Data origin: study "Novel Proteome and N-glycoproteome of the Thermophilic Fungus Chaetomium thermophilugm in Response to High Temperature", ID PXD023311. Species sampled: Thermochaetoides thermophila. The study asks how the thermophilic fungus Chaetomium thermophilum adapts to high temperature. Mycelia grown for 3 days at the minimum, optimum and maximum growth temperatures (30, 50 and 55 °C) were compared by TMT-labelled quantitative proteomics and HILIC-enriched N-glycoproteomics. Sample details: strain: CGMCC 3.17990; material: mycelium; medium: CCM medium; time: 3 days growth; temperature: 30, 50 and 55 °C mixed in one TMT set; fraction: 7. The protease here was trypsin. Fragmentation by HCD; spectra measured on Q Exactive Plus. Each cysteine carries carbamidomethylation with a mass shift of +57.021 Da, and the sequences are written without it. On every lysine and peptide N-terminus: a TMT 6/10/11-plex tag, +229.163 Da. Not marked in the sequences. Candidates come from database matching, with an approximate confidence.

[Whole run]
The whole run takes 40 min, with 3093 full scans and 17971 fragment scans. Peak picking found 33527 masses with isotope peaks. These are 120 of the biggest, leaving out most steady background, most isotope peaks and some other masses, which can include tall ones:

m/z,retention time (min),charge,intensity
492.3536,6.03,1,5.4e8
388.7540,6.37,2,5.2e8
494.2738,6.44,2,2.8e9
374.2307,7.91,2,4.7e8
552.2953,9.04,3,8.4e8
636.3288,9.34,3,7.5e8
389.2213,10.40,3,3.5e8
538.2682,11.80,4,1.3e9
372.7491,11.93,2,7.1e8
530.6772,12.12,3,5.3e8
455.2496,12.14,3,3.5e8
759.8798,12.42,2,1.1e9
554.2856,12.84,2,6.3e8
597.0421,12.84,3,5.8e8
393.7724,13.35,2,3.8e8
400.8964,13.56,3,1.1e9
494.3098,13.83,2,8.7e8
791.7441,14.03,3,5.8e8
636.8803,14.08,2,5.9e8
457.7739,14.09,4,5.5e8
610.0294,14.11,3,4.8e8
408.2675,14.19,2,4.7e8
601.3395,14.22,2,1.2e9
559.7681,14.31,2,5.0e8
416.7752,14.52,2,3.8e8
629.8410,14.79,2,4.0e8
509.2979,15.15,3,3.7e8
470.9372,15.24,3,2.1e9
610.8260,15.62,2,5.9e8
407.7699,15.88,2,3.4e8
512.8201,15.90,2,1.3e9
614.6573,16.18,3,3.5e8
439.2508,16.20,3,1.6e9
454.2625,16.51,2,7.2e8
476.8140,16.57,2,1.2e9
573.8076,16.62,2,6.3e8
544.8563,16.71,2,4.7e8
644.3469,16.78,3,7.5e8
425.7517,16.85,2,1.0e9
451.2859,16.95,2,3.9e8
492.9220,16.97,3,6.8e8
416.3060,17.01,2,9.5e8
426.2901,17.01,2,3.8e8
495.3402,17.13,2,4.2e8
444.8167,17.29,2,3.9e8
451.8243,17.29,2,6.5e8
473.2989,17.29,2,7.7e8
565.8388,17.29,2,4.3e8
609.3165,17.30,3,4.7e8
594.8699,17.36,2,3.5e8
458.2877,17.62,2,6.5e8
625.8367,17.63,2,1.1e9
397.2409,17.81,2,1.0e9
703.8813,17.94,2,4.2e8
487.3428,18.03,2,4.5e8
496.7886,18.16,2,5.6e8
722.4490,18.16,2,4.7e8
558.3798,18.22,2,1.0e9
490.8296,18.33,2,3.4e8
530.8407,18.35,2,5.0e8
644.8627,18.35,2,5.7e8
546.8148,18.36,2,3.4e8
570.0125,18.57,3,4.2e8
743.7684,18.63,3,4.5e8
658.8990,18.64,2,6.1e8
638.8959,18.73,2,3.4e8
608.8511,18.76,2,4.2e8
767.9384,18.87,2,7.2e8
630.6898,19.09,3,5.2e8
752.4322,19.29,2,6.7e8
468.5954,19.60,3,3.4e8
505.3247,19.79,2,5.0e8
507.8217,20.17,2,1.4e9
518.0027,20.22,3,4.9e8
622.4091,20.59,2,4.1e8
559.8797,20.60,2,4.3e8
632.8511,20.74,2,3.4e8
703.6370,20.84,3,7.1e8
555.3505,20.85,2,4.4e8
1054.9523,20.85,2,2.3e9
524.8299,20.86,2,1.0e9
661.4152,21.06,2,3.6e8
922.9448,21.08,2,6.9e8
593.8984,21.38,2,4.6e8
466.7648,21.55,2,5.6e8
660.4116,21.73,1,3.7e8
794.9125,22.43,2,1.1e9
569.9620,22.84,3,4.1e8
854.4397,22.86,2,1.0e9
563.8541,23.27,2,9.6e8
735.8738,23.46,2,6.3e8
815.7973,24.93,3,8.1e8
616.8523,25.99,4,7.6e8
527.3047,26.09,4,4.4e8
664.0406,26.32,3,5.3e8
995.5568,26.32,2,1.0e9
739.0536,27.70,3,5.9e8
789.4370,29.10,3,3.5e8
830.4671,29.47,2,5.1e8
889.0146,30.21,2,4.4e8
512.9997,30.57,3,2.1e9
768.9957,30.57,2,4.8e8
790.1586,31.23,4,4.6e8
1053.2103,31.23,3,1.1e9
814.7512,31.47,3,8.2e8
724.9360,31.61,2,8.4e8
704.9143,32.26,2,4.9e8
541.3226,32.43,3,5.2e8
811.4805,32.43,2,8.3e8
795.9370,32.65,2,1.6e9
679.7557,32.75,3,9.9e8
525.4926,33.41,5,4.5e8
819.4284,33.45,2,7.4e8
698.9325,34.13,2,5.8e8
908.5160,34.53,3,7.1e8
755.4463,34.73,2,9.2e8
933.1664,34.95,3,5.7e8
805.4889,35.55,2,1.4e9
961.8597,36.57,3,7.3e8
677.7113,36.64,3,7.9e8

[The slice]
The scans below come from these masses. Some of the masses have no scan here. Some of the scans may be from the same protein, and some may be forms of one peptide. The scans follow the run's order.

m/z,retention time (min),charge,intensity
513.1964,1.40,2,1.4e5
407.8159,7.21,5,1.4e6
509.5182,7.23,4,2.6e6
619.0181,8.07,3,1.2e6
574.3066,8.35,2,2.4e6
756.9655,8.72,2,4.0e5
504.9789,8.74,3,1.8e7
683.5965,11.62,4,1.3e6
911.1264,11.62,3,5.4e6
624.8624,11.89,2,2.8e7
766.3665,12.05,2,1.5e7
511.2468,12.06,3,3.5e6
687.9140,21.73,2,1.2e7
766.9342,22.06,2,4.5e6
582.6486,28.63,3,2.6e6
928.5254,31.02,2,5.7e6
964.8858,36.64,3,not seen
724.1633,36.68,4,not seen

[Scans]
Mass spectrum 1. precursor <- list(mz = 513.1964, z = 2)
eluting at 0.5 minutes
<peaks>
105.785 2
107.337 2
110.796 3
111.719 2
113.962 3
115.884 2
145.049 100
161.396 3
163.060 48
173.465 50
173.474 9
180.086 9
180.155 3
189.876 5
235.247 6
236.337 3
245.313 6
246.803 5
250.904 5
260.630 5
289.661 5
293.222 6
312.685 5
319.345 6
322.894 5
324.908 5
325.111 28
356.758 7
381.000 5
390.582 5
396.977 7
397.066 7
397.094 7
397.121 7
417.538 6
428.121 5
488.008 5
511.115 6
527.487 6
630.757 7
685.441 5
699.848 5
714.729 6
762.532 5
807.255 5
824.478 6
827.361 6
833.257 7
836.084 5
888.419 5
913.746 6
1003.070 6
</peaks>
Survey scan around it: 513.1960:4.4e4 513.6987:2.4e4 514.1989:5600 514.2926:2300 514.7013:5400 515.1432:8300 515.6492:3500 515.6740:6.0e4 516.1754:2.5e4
Annotation: no assignments
Top hit: no peptide assigned

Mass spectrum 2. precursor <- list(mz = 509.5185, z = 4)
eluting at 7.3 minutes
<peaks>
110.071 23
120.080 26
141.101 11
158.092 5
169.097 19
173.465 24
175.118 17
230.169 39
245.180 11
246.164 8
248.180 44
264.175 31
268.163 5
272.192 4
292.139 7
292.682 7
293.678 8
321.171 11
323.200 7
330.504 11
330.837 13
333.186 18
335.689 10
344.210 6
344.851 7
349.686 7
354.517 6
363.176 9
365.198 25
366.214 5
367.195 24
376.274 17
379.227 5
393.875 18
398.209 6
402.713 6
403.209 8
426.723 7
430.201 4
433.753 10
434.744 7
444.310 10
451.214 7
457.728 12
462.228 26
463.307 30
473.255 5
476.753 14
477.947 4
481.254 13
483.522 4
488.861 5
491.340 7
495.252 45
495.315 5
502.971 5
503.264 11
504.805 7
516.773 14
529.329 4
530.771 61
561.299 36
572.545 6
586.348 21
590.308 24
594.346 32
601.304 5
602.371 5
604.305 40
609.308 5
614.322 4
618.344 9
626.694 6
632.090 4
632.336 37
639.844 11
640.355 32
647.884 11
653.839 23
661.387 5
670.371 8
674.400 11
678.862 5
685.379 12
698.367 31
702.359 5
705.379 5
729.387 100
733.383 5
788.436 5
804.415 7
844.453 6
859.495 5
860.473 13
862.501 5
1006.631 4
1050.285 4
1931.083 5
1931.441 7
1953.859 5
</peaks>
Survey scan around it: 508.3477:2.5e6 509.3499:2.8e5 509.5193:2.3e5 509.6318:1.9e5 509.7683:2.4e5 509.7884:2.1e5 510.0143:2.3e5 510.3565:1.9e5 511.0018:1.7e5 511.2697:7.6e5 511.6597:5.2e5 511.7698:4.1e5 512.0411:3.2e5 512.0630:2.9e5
Annotation: 175.118 [y1] | 333.186 [y3] | 462.228 [y4] | 632.336 [y6] | 729.387 [y7] | 365.198 [y7++] | 698.367 [b4] | 349.686 [b4++] | 398.209 [b5++] | 426.723 [b6++] | 495.252 [b7++] | 330.504 [b7+++] | 530.771 [b8++] | 604.305 [b9++] | 403.209 [b9+++] | 653.839 [b10++] | 702.359 [b11++] | 158.092 [y1-NH3] | 614.322 [y6-H2O] | 670.371 [a4] | 141.101 [internal PA-CO] | 169.097 [internal PA] | 268.163 [internal VPA] | 292.139 [internal HPG] | 363.176 [internal PGHA] | 609.308 [internal PGHAFV] | 110.071 [immonium H] | 120.080 [immonium F] | 230.169 [intact tag] | 330.837 [b7+++ 13C]
Top hit: HGHHPGHAFVPAVEGTR
Confidence: near certain, 99%
Next best: -
From: Zinc-binding domain-containing protein (CTHT_0062850, G0SE85, Chaetomium thermophilum)

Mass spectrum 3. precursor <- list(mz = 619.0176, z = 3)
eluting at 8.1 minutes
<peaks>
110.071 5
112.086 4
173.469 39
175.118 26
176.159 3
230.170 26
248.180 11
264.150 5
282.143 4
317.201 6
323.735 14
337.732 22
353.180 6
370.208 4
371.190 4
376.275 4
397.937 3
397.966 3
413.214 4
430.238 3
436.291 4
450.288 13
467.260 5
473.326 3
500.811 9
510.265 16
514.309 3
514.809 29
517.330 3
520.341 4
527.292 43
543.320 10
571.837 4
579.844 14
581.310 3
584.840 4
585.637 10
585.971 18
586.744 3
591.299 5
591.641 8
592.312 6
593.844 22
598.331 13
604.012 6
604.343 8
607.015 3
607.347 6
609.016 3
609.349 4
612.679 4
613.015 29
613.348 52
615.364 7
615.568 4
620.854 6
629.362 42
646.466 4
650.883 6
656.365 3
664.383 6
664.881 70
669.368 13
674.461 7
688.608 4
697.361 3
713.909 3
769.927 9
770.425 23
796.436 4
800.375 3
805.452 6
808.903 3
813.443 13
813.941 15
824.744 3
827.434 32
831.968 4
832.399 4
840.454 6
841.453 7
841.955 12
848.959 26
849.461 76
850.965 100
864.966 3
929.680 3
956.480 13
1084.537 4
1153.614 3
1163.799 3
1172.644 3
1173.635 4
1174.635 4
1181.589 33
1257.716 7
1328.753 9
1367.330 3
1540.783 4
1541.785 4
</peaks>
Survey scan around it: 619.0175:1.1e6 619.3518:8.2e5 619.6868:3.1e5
Annotation: 175.118 [y1] | 430.238 [y4] | 527.292 [y5] | 264.150 [y5++] | 598.331 [y6] | 669.368 [y7] | 827.434 [y9] | 956.480 [y10] | 1084.537 [y11] | 1181.589 [y12] | 591.299 [y12++] | 769.927 [y13++] | 317.201 [b1] | 674.461 [b2] | 337.732 [b2++] | 450.288 [b4++] | 514.809 [b5++] | 543.320 [b6++] | 593.844 [b7++] | 1257.716 [b8] | 629.362 [b8++] | 1328.753 [b9] | 664.881 [b9++] | 805.452 [b12++] | 413.214 [y4-NH3] | 510.265 [y5-NH3] | 584.840 [b7-H2O++] | 620.854 [b8-NH3++] | 656.365 [b9-NH3++] | 831.968 [b13-H2O++] | 646.466 [a2] | 613.015 [prec-H2O+++] | 613.348 [prec-NH3+++] | 282.143 [internal PPS] | 353.180 [internal APPS] | 112.086 [immonium R-NH3] | 230.170 [intact tag]
Top hit: SKPQEGTAAPPSAR
Confidence: near certain, 99%
Next best: -
From: LsmAD domain-containing protein (CTHT_0015730, G0S224, Chaetomium thermophilum)

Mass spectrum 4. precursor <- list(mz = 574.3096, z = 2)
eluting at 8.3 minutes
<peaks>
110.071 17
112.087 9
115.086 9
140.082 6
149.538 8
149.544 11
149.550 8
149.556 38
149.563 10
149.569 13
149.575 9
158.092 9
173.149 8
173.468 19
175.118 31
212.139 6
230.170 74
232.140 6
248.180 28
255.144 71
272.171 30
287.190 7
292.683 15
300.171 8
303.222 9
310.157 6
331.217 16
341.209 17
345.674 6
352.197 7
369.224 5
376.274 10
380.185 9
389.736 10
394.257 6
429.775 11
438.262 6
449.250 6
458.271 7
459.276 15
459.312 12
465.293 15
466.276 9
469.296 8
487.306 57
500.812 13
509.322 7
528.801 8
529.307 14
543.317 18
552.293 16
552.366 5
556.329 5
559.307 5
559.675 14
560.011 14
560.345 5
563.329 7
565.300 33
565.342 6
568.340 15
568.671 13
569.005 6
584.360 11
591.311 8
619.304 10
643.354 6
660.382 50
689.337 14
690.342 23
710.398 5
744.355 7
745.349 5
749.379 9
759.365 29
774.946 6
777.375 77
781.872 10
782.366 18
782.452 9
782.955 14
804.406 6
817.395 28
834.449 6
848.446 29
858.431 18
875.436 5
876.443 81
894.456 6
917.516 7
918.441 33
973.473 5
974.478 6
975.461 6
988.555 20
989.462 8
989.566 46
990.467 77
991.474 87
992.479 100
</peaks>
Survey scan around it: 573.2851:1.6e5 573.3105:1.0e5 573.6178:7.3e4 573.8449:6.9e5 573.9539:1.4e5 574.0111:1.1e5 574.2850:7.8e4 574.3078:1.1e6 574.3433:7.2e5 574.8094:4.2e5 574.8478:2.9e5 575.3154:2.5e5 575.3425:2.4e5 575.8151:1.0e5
Annotation: 175.118 [y1] | 272.171 [y2] | 458.271 [y4] | 529.307 [y5] | 689.337 [y6] | 817.395 [y7] | 331.217 [b1] | 459.276 [b2] | 619.304 [b3] | 690.342 [b4] | 777.375 [b5] | 876.443 [b6] | 158.092 [y1-NH3] | 255.144 [y2-NH3] | 759.365 [b5-H2O] | 858.431 [b6-H2O] | 303.222 [a1] | 591.311 [a3] | 749.379 [a5] | 848.446 [a6] | 565.300 [prec-H2O++] | 112.087 [immonium R-NH3] | 230.170 [intact tag]
Top hit: TQCASVPR
Confidence: near certain, 99%
Next best: -
From: PLD phosphodiesterase domain-containing protein (CTHT_0050740, G0SD42, Chaetomium thermophilum)

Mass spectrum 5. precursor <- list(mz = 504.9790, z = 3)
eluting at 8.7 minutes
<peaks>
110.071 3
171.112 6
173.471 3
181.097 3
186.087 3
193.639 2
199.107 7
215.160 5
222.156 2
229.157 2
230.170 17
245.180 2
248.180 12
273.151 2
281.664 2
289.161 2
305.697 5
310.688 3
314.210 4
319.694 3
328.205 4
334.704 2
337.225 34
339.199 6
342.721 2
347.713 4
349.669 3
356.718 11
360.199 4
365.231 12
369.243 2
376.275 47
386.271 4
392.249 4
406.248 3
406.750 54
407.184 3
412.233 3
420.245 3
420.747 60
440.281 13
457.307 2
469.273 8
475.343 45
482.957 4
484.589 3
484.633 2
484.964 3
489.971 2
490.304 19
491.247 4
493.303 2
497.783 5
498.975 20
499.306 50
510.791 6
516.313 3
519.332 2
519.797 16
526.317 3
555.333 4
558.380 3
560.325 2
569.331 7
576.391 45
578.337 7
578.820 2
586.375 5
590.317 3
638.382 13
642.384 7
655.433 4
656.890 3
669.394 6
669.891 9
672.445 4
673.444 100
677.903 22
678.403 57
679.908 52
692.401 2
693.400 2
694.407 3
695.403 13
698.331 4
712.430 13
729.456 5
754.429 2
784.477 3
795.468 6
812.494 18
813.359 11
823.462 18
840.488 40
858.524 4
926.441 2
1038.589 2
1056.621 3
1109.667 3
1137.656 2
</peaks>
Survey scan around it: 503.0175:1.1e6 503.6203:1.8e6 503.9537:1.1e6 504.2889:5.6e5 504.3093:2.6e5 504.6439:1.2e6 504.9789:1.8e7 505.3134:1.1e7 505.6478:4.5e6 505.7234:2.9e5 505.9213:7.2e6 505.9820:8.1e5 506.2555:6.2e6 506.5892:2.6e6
Annotation: 376.275 [y1] | 475.343 [y2] | 576.391 [y3] | 673.444 [y4] | 337.225 [y4++] | 858.524 [y6] | 1056.621 [y8] | 386.271 [b1] | 193.639 [b1++] | 457.307 [b2] | 229.157 [b2++] | 328.205 [b4++] | 712.430 [b5] | 356.718 [b5++] | 840.488 [b6] | 420.747 [b6++] | 469.273 [b7++] | 1038.589 [b8] | 519.797 [b8++] | 1137.656 [b9] | 569.331 [b9++] | 558.380 [y3-H2O] | 655.433 [y4-H2O] | 784.477 [y5-NH3] | 392.249 [y5-H2O++] | 555.333 [y9-H2O++] | 440.281 [b2-NH3] | 638.382 [b4-NH3] | 319.694 [b4-NH3++] | 695.403 [b5-NH3] | 347.713 [b5-H2O++] | 823.462 [b6-NH3] | 412.233 [b6-NH3++] | 510.791 [b8-H2O++] | 560.325 [b9-H2O++] | 812.494 [a6] | 1109.667 [a9] | 498.975 [prec-H2O+++] | 499.306 [prec-NH3+++] | 171.112 [internal PT-CO] | 181.097 [internal PT-H2O] | 186.087 [internal GQ] | 199.107 [internal PT] | 230.170 [intact tag]
Top hit: RAPTGQPTVK
Confidence: near certain, 99%
Next best: -
From: LsmAD domain-containing protein (CTHT_0015730, G0S224, Chaetomium thermophilum)

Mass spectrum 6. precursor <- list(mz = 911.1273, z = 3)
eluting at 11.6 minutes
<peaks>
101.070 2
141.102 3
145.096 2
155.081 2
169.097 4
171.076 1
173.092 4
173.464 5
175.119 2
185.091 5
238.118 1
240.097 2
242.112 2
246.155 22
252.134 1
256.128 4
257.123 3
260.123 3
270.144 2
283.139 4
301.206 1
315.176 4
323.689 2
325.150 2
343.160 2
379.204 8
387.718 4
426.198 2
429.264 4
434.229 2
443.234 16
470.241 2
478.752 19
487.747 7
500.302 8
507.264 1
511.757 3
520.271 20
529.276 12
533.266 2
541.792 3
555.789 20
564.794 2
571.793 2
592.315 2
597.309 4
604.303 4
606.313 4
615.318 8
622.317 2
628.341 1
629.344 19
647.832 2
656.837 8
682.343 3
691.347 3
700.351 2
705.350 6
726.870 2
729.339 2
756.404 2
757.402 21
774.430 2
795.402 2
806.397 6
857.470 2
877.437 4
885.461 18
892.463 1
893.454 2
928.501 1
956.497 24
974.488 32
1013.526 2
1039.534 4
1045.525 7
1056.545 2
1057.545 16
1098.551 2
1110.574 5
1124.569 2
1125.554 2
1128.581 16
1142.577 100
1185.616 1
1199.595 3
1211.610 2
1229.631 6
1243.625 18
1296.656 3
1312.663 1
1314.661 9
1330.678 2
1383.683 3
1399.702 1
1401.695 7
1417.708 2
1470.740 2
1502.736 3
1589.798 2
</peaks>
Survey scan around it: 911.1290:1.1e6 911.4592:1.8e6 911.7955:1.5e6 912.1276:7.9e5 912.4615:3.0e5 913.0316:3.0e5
Annotation: 175.119 [y1] | 246.155 [y2] | 533.266 [y5] | 604.303 [y6] | 705.350 [y7] | 806.397 [y8] | 877.437 [y9] | 974.488 [y10] | 487.747 [y10++] | 1045.525 [y11] | 1142.577 [y12] | 571.793 [y12++] | 1243.625 [y13] | 622.317 [y13++] | 1314.661 [y14] | 1401.695 [y15] | 1502.736 [y16] | 301.206 [b1] | 429.264 [b2] | 500.302 [b3] | 629.344 [b4] | 757.402 [b5] | 885.461 [b6] | 956.497 [b7] | 1057.545 [b8] | 1128.581 [b9] | 1229.631 [b10] | 1330.678 [b11] | 1417.708 [b12] | 1589.798 [b14] | 1124.569 [y12-H2O] | 1125.554 [y12-NH3] | 1296.656 [y14-H2O] | 1383.683 [y15-H2O] | 1039.534 [b8-H2O] | 1110.574 [b9-H2O] | 1211.610 [b10-H2O] | 1312.663 [b11-H2O] | 1399.702 [b12-H2O] | 1470.740 [b13-H2O] | 857.470 [a6] | 928.501 [a7] | 141.102 [internal PA-CO] | 145.096 [internal AT-CO] | 155.081 [internal AT-H2O] | 169.097 [internal PA] | 173.092 [internal AT] | 242.112 [internal TSA-H2O] | 252.134 [internal ATP-H2O] | 257.123 [internal QQ] | 260.123 [internal TSA] | 270.144 [internal ATP] | 101.070 [immonium Q]
Top hit: AQAEQQATATTSATPAPATTATADAR
Confidence: near certain, 99%
Next best: -
From: LsmAD domain-containing protein (CTHT_0015730, G0S224, Chaetomium thermophilum)

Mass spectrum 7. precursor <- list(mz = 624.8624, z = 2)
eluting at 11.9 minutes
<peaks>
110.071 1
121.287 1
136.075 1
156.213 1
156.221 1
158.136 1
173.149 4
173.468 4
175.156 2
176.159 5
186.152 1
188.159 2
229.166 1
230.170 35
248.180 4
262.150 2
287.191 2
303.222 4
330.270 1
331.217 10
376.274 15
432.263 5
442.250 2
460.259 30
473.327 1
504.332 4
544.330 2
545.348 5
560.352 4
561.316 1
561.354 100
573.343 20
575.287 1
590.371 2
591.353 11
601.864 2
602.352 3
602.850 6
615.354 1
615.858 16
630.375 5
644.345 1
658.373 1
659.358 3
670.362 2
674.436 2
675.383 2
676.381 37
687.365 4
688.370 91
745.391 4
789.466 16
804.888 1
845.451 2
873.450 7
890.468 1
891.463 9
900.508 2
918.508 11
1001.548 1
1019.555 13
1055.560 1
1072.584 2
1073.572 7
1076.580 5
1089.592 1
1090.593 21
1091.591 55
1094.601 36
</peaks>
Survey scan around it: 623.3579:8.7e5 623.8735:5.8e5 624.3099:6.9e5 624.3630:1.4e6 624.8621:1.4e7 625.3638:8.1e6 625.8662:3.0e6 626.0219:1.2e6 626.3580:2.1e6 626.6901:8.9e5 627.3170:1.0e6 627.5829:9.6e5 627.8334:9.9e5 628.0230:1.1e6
Annotation: no assignments
Top hit: no reliable match

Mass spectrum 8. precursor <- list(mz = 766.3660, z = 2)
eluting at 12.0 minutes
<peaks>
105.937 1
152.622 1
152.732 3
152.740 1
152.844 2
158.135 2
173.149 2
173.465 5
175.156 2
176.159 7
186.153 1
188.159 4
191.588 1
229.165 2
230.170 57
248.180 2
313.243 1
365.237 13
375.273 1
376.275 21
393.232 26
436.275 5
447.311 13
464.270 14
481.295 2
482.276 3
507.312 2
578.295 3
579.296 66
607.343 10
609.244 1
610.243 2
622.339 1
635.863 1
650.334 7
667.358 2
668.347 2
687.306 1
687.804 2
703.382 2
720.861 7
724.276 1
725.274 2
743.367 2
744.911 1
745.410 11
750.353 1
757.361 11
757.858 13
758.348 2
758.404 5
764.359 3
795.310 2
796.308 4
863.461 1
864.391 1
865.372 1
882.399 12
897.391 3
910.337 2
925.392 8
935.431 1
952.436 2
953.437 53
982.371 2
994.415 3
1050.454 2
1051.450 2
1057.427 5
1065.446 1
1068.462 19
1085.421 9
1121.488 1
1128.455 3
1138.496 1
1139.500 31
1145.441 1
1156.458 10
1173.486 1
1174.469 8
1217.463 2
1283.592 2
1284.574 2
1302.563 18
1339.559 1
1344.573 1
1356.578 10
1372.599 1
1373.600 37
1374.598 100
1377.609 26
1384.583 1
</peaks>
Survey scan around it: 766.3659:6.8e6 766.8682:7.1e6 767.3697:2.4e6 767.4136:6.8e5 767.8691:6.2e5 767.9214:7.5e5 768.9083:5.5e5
Annotation: 376.275 [y1] | 447.311 [y2] | 607.343 [y3] | 882.399 [y5] | 953.437 [y6] | 1068.462 [y7] | 1139.500 [y8] | 393.232 [b1] | 464.270 [b2] | 579.296 [b3] | 650.334 [b4] | 925.392 [b6] | 1085.421 [b7] | 1156.458 [b8] | 750.353 [y4-NH3] | 864.391 [y5-H2O] | 865.372 [y5-NH3] | 935.431 [y6-H2O] | 1050.454 [y7-H2O] | 1121.488 [y8-H2O] | 365.237 [a1] | 436.275 [a2] | 622.339 [a4] | 897.391 [a6] | 1057.427 [a7] | 757.361 [prec-H2O++] | 757.858 [prec-NH3++] | 230.170 [intact tag] | 1051.450 [y7-H2O 13C]
Top hit: YADADCCAK
Confidence: near certain, 99%
Next best: -
From: Uncharacterized protein (CTHT_0069290, G0SHA3, Chaetomium thermophilum)

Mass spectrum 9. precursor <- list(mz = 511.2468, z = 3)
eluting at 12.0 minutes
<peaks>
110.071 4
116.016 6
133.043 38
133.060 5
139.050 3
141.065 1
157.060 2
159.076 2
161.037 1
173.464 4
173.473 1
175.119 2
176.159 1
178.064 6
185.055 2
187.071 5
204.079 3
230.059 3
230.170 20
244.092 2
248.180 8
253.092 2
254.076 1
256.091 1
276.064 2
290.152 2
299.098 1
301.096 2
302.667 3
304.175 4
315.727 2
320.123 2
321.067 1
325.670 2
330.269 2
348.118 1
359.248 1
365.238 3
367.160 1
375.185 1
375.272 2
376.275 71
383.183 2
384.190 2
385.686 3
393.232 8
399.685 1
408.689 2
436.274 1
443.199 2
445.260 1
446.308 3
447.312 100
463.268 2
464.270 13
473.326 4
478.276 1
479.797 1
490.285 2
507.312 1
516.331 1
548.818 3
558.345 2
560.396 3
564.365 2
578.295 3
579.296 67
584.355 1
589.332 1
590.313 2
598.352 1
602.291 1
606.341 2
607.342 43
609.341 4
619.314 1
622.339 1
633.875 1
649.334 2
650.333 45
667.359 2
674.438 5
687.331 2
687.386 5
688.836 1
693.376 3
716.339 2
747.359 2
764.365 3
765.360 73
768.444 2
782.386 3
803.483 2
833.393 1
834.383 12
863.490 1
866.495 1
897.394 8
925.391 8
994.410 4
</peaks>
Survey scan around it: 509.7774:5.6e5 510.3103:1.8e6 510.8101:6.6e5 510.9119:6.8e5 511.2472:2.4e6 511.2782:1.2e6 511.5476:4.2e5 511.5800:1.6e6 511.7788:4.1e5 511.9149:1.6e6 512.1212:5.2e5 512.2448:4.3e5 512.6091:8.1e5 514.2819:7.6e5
The same neutral mass as scan 8, at another charge and at about the same time. The peaks in common include scan 8's b1, b2, b3, b4, b6, y1, y2 and y3.
Annotation: 376.275 [y1] | 447.312 [y2] | 607.342 [y3] | 304.175 [y3++] | 384.190 [y4++] | 393.232 [b1] | 464.270 [b2] | 579.296 [b3] | 650.333 [b4] | 765.360 [b5] | 925.391 [b6] | 359.248 [y1-NH3] | 589.332 [y3-H2O] | 590.313 [y3-NH3] | 365.238 [a1] | 436.274 [a2] | 622.339 [a4] | 897.394 [a6] | 159.076 [internal AD-CO] | 187.071 [internal AD] | 276.064 [internal DC] | 321.067 [internal CC] | 133.043 [immonium C(cam)] | 230.170 [intact tag]
Top hit: YADADCCAK
Confidence: near certain, 99%
Next best: -
From: Uncharacterized protein (CTHT_0069290, G0SHA3, Chaetomium thermophilum)

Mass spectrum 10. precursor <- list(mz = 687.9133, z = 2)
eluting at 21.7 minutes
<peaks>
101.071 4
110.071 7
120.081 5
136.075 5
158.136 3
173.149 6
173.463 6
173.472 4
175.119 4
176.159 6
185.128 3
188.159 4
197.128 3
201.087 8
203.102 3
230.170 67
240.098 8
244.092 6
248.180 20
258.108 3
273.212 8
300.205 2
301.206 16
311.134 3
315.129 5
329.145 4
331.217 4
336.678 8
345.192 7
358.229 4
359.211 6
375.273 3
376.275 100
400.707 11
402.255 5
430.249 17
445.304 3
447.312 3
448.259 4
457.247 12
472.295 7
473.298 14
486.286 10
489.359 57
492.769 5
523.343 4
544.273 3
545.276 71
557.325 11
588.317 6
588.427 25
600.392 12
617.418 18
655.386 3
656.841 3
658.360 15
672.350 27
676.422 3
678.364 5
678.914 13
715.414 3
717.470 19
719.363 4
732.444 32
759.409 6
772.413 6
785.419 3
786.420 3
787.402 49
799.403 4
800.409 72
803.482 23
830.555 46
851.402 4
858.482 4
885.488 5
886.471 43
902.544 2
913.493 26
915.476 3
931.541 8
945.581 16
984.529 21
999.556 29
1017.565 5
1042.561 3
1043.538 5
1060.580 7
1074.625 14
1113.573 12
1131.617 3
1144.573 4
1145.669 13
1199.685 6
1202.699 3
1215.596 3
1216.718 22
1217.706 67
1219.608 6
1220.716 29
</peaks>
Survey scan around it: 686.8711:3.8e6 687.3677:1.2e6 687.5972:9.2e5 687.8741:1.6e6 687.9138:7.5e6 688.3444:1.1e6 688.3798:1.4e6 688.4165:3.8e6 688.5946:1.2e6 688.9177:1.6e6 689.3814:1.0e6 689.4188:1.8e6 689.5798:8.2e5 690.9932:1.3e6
Annotation: 376.275 [y1] | 489.359 [y2] | 588.427 [y3] | 717.470 [y4] | 830.555 [y5] | 945.581 [y6] | 473.298 [y6++] | 1074.625 [y7] | 301.206 [b1] | 430.249 [b2] | 545.276 [b3] | 658.360 [b4] | 787.402 [b5] | 886.471 [b6] | 999.556 [b7] | 273.212 [a1] | 402.255 [a2] | 759.409 [a5] | 858.482 [a6] | 678.914 [prec-H2O++] | 230.170 [intact tag]
Top hit: AEDLEVIK
Confidence: near certain, 99%
Next best: -
From: MAP kinase kinase-like protein (CTHT_0051090, G0SDA6, Chaetomium thermophilum)

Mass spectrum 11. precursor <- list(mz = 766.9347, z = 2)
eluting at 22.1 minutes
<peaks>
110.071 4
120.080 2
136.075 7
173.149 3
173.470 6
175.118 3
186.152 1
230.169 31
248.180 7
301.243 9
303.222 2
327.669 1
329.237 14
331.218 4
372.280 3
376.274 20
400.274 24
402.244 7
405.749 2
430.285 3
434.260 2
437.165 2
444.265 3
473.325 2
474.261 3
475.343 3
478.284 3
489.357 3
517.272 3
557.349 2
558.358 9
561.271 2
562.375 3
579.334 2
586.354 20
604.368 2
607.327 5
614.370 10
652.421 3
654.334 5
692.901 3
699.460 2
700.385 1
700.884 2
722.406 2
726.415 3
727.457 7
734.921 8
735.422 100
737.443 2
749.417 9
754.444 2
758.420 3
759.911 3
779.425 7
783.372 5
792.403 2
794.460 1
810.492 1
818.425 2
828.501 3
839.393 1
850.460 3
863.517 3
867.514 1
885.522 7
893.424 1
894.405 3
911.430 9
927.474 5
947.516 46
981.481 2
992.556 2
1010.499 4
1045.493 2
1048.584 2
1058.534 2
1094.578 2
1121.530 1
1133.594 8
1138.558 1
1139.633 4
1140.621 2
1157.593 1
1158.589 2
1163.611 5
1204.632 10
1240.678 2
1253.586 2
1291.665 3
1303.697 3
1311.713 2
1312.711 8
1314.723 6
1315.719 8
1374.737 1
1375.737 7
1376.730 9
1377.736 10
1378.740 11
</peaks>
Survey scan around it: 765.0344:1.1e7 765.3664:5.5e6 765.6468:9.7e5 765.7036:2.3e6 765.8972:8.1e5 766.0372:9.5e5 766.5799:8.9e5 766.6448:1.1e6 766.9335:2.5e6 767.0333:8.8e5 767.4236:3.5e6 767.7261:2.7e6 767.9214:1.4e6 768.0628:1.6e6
Annotation: 376.274 [y1] | 475.343 [y2] | 562.375 [y3] | 722.406 [y4] | 779.425 [y5] | 850.460 [y6] | 947.516 [y7] | 474.261 [y7++] | 1133.594 [y8] | 1204.632 [y9] | 329.237 [b1] | 400.274 [b2] | 586.354 [b3] | 754.444 [b5] | 1058.534 [b8] | 1157.593 [b9] | 301.243 [a1] | 372.280 [a2] | 558.358 [a3] | 758.420 [prec-NH3++] | 230.169 [intact tag] | 1158.589 [b9 13C]
Top hit: VAWPAGCSVK
Confidence: near certain, 99%
Next best: -
From: Zinc-binding domain-containing protein (CTHT_0062850, G0SE85, Chaetomium thermophilum)
Probably co-isolated: VDLGITGYDQVQEHDAGVR (3+, m/z 767.73): 175.118 [y1] | 402.244 [y4] | 444.265 [b2] | 517.272 [y5] | 557.349 [b3] | 614.370 [b4] | 654.334 [y6] | 727.457 [b5] | 783.372 [y7] | 828.501 [b6] | 885.522 [b7] | 911.430 [y8] | 1010.499 [y9] | 1048.584 [b8] | 1138.558 [y10] | 1163.611 [b9] | 1253.586 [y11] | 1291.665 [b10]

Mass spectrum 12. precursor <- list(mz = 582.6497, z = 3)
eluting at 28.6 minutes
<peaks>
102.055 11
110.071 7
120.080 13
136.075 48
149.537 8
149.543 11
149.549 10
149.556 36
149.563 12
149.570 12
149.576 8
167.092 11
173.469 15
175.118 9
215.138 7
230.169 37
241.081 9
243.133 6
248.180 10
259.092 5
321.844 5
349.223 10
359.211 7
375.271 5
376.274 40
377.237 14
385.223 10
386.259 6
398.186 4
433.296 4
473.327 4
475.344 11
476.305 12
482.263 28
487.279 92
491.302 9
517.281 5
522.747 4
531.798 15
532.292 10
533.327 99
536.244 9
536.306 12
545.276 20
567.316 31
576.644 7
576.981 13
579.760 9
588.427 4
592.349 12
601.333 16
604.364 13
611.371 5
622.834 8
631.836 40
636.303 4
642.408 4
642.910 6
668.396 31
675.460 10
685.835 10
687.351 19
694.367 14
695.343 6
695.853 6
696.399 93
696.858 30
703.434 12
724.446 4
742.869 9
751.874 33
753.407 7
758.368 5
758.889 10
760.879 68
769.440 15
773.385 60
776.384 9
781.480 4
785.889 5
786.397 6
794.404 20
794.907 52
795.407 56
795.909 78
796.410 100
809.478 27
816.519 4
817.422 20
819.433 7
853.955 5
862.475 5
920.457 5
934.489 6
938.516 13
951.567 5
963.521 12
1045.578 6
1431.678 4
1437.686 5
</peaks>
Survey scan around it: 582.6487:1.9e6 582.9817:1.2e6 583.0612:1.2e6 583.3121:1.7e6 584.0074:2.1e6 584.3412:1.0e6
Annotation: no assignments
Top hit: not identified

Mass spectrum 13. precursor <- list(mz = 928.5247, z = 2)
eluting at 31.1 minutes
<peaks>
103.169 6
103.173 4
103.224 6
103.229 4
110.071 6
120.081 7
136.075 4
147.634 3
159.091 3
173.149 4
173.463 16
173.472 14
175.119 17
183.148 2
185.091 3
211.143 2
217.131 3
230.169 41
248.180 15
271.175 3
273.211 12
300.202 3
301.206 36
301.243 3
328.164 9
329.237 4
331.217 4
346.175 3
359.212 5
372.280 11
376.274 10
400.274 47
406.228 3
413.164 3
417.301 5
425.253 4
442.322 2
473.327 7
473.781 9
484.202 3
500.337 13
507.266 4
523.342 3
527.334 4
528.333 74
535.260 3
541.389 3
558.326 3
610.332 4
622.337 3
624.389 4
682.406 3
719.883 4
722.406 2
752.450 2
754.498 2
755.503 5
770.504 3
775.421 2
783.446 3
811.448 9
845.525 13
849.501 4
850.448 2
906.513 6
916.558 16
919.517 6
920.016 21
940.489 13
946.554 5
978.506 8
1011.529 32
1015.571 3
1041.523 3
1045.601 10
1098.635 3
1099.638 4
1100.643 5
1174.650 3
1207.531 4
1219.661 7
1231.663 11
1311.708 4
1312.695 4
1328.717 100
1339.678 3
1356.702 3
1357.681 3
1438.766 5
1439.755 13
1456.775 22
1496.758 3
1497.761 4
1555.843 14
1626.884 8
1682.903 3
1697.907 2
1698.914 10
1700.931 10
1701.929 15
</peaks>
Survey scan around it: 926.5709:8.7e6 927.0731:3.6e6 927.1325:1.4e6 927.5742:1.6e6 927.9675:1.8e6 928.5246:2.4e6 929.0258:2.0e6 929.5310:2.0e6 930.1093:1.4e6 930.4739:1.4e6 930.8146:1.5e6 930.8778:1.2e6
Annotation: 175.119 [y1] | 845.525 [y7] | 916.558 [y8] | 1045.601 [y9] | 1174.650 [y10] | 1231.663 [y11] | 1328.717 [y12] | 1456.775 [y13] | 1555.843 [y14] | 301.206 [b1] | 400.274 [b2] | 528.333 [b3] | 682.406 [b5] | 811.448 [b6] | 940.489 [b7] | 1011.529 [b8] | 1356.702 [b11] | 271.175 [y2-NH3] | 1439.755 [y13-NH3] | 719.883 [y13-H2O++] | 1339.678 [b11-NH3] | 273.211 [a1] | 372.280 [a2] | 500.337 [a3] | 919.517 [prec-H2O++] | 920.016 [prec-NH3++] | 328.164 [internal PFT-H2O] | 346.175 [internal PFT] | 413.164 [internal PGEE] | 484.202 [internal PGEEA] | 558.326 [internal PFTVL] | 120.081 [immonium F] | 230.169 [intact tag]
Top hit: AVQPGEEAPFTVLLR
Confidence: near certain, 99%
Next best: -
From: Zinc-binding domain-containing protein (CTHT_0062850, G0SE85, Chaetomium thermophilum)

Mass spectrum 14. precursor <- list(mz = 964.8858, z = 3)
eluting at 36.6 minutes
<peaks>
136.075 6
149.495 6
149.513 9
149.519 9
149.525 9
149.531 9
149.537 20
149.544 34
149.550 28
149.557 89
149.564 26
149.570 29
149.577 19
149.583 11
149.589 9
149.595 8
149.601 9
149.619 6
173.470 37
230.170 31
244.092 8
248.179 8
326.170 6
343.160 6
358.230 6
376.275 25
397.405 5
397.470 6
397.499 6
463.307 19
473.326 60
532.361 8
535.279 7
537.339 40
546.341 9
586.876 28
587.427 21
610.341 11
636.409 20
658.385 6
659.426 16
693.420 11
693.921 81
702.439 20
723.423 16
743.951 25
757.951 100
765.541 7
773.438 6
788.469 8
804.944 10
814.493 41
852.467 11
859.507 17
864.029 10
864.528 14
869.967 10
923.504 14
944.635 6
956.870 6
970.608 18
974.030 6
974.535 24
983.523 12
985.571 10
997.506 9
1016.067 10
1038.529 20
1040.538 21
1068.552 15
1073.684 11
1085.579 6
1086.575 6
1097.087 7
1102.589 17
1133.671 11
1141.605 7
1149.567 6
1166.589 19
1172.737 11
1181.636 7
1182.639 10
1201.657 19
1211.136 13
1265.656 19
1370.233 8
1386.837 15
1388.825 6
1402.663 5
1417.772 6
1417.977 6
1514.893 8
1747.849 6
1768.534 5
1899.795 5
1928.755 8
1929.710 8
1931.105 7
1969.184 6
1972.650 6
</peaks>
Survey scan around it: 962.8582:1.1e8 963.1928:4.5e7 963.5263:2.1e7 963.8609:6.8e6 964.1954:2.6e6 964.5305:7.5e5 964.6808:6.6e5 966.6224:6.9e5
Annotation: 376.275 [y1] | 463.307 [y2] | 610.341 [y3] | 723.423 [y4] | 852.467 [y5] | 923.504 [y6] | 1038.529 [y7] | 1166.589 [y8] | 1265.656 [y9] | 587.427 [b1] | 944.635 [b4] | 537.339 [b5++] | 1172.737 [b6] | 586.876 [b6++] | 636.409 [b7++] | 1386.837 [b8] | 693.921 [b8++] | 1514.893 [b9] | 757.951 [b9++] | 814.493 [b10++] | 864.029 [b11++] | 985.571 [b13++] | 546.341 [y3-CH4SO] | 659.426 [y4-CH4SO] | 788.469 [y5-CH4SO] | 859.507 [y6-CH4SO] | 974.535 [y7-CH4SO] | 1102.589 [y8-CH4SO] | 1149.567 [y8-NH3] | 1201.657 [y9-CH4SO] | 343.160 [internal VDQ] | 230.170 [intact tag] | 864.528 [b11++ 13C]
Top hit: KPFIEVVDQIVQDAELM[Oxidation]SK
Confidence: near certain, 99%
Next best: -
From: Uncharacterized protein (CTHT_0028790, G0S7T9, Chaetomium thermophilum)

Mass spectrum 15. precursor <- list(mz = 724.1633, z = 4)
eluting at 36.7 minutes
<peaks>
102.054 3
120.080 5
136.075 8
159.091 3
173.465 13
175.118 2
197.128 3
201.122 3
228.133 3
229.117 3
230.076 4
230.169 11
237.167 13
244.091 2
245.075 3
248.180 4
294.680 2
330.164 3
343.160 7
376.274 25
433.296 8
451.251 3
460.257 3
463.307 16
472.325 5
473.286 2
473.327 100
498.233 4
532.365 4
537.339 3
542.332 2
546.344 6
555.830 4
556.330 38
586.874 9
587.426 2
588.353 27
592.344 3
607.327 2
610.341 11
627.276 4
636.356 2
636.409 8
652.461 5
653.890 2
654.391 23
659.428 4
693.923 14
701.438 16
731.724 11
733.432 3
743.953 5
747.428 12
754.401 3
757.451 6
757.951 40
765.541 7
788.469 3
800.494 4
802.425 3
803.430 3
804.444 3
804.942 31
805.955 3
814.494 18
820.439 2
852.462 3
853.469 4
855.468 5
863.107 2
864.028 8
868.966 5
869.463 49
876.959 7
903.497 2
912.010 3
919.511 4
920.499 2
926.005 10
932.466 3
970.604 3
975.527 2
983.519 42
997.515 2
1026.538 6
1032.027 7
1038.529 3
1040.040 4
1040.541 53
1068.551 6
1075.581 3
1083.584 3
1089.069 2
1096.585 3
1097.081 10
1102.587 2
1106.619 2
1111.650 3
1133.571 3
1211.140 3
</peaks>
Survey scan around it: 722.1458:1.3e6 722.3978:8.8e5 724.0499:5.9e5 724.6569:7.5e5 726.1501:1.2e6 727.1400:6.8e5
Annotation: 376.274 [y1] | 463.307 [y2] | 610.341 [y3] | 852.462 [y5] | 1038.529 [y7] | 587.426 [b1] | 537.339 [b5++] | 586.874 [b6++] | 636.409 [b7++] | 693.923 [b8++] | 757.951 [b9++] | 814.494 [b10++] | 864.028 [b11++] | 546.344 [y3-CH4SO] | 659.428 [y4-CH4SO] | 788.469 [y5-CH4SO] | 1102.587 [y8-CH4SO] | 102.054 [immonium E] | 120.080 [immonium F] | 230.169 [intact tag] | 853.469 [y5 13C]
Top hit: KPFIEVVDQIVQDAELM[Oxidation]SK via the M+1 peak
Confidence: near certain, 99%
Next best: -
From: Uncharacterized protein (CTHT_0028790, G0S7T9, Chaetomium thermophilum)

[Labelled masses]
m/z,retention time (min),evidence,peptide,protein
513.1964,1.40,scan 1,unassigned,-
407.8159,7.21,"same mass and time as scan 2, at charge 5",HGHHPGHAFVPAVEGTR,Zinc-binding domain-containing protein (G0SE85)
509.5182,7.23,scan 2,HGHHPGHAFVPAVEGTR,Zinc-binding domain-containing protein (G0SE85)
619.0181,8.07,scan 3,SKPQEGTAAPPSAR,LsmAD domain-containing protein (G0S224)
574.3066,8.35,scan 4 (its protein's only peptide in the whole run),TQCASVPR,PLD phosphodiesterase domain-containing protein (G0SD42) (rests on one peptide)
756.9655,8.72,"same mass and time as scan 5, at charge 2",RAPTGQPTVK,LsmAD domain-containing protein (G0S224)
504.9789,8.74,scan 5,RAPTGQPTVK,LsmAD domain-containing protein (G0S224)
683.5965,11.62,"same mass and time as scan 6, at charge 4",AQAEQQATATTSATPAPATTATADAR,LsmAD domain-containing protein (G0S224)
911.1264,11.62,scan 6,AQAEQQATATTSATPAPATTATADAR,LsmAD domain-containing protein (G0S224)
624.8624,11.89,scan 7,unassigned,-
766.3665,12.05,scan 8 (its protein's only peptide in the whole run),YADADCCAK,Uncharacterized protein (G0SHA3) (rests on one peptide)
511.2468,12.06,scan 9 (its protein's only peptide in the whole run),YADADCCAK,Uncharacterized protein (G0SHA3) (rests on one peptide)
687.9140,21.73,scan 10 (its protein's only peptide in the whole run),AEDLEVIK,MAP kinase kinase-like protein (G0SDA6) (rests on one peptide)
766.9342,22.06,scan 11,VAWPAGCSVK,Zinc-binding domain-containing protein (G0SE85)
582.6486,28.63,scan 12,unassigned,-
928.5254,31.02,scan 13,AVQPGEEAPFTVLLR,Zinc-binding domain-containing protein (G0SE85)
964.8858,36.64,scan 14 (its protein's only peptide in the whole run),KPFIEVVDQIVQDAELM[Oxidation]SK,Uncharacterized protein (G0S7T9) (rests on one peptide)
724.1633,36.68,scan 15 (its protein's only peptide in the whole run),KPFIEVVDQIVQDAELM[Oxidation]SK via the M+1 peak,Uncharacterized protein (G0S7T9) (rests on one peptide)

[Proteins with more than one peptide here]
- Scans 2, 11 and 13: 3 peptides of Zinc-binding domain-containing protein (CTHT_0062850, G0SE85, Chaetomium thermophilum). These scans cover residues 370-386, 651-660 and 693-707 of its 854 residues.
- Scans 3, 5 and 6: 3 peptides of LsmAD domain-containing protein (CTHT_0015730, G0S224, Chaetomium thermophilum). These scans cover residues 40-53, 318-327 and 594-619 of its 1092 residues.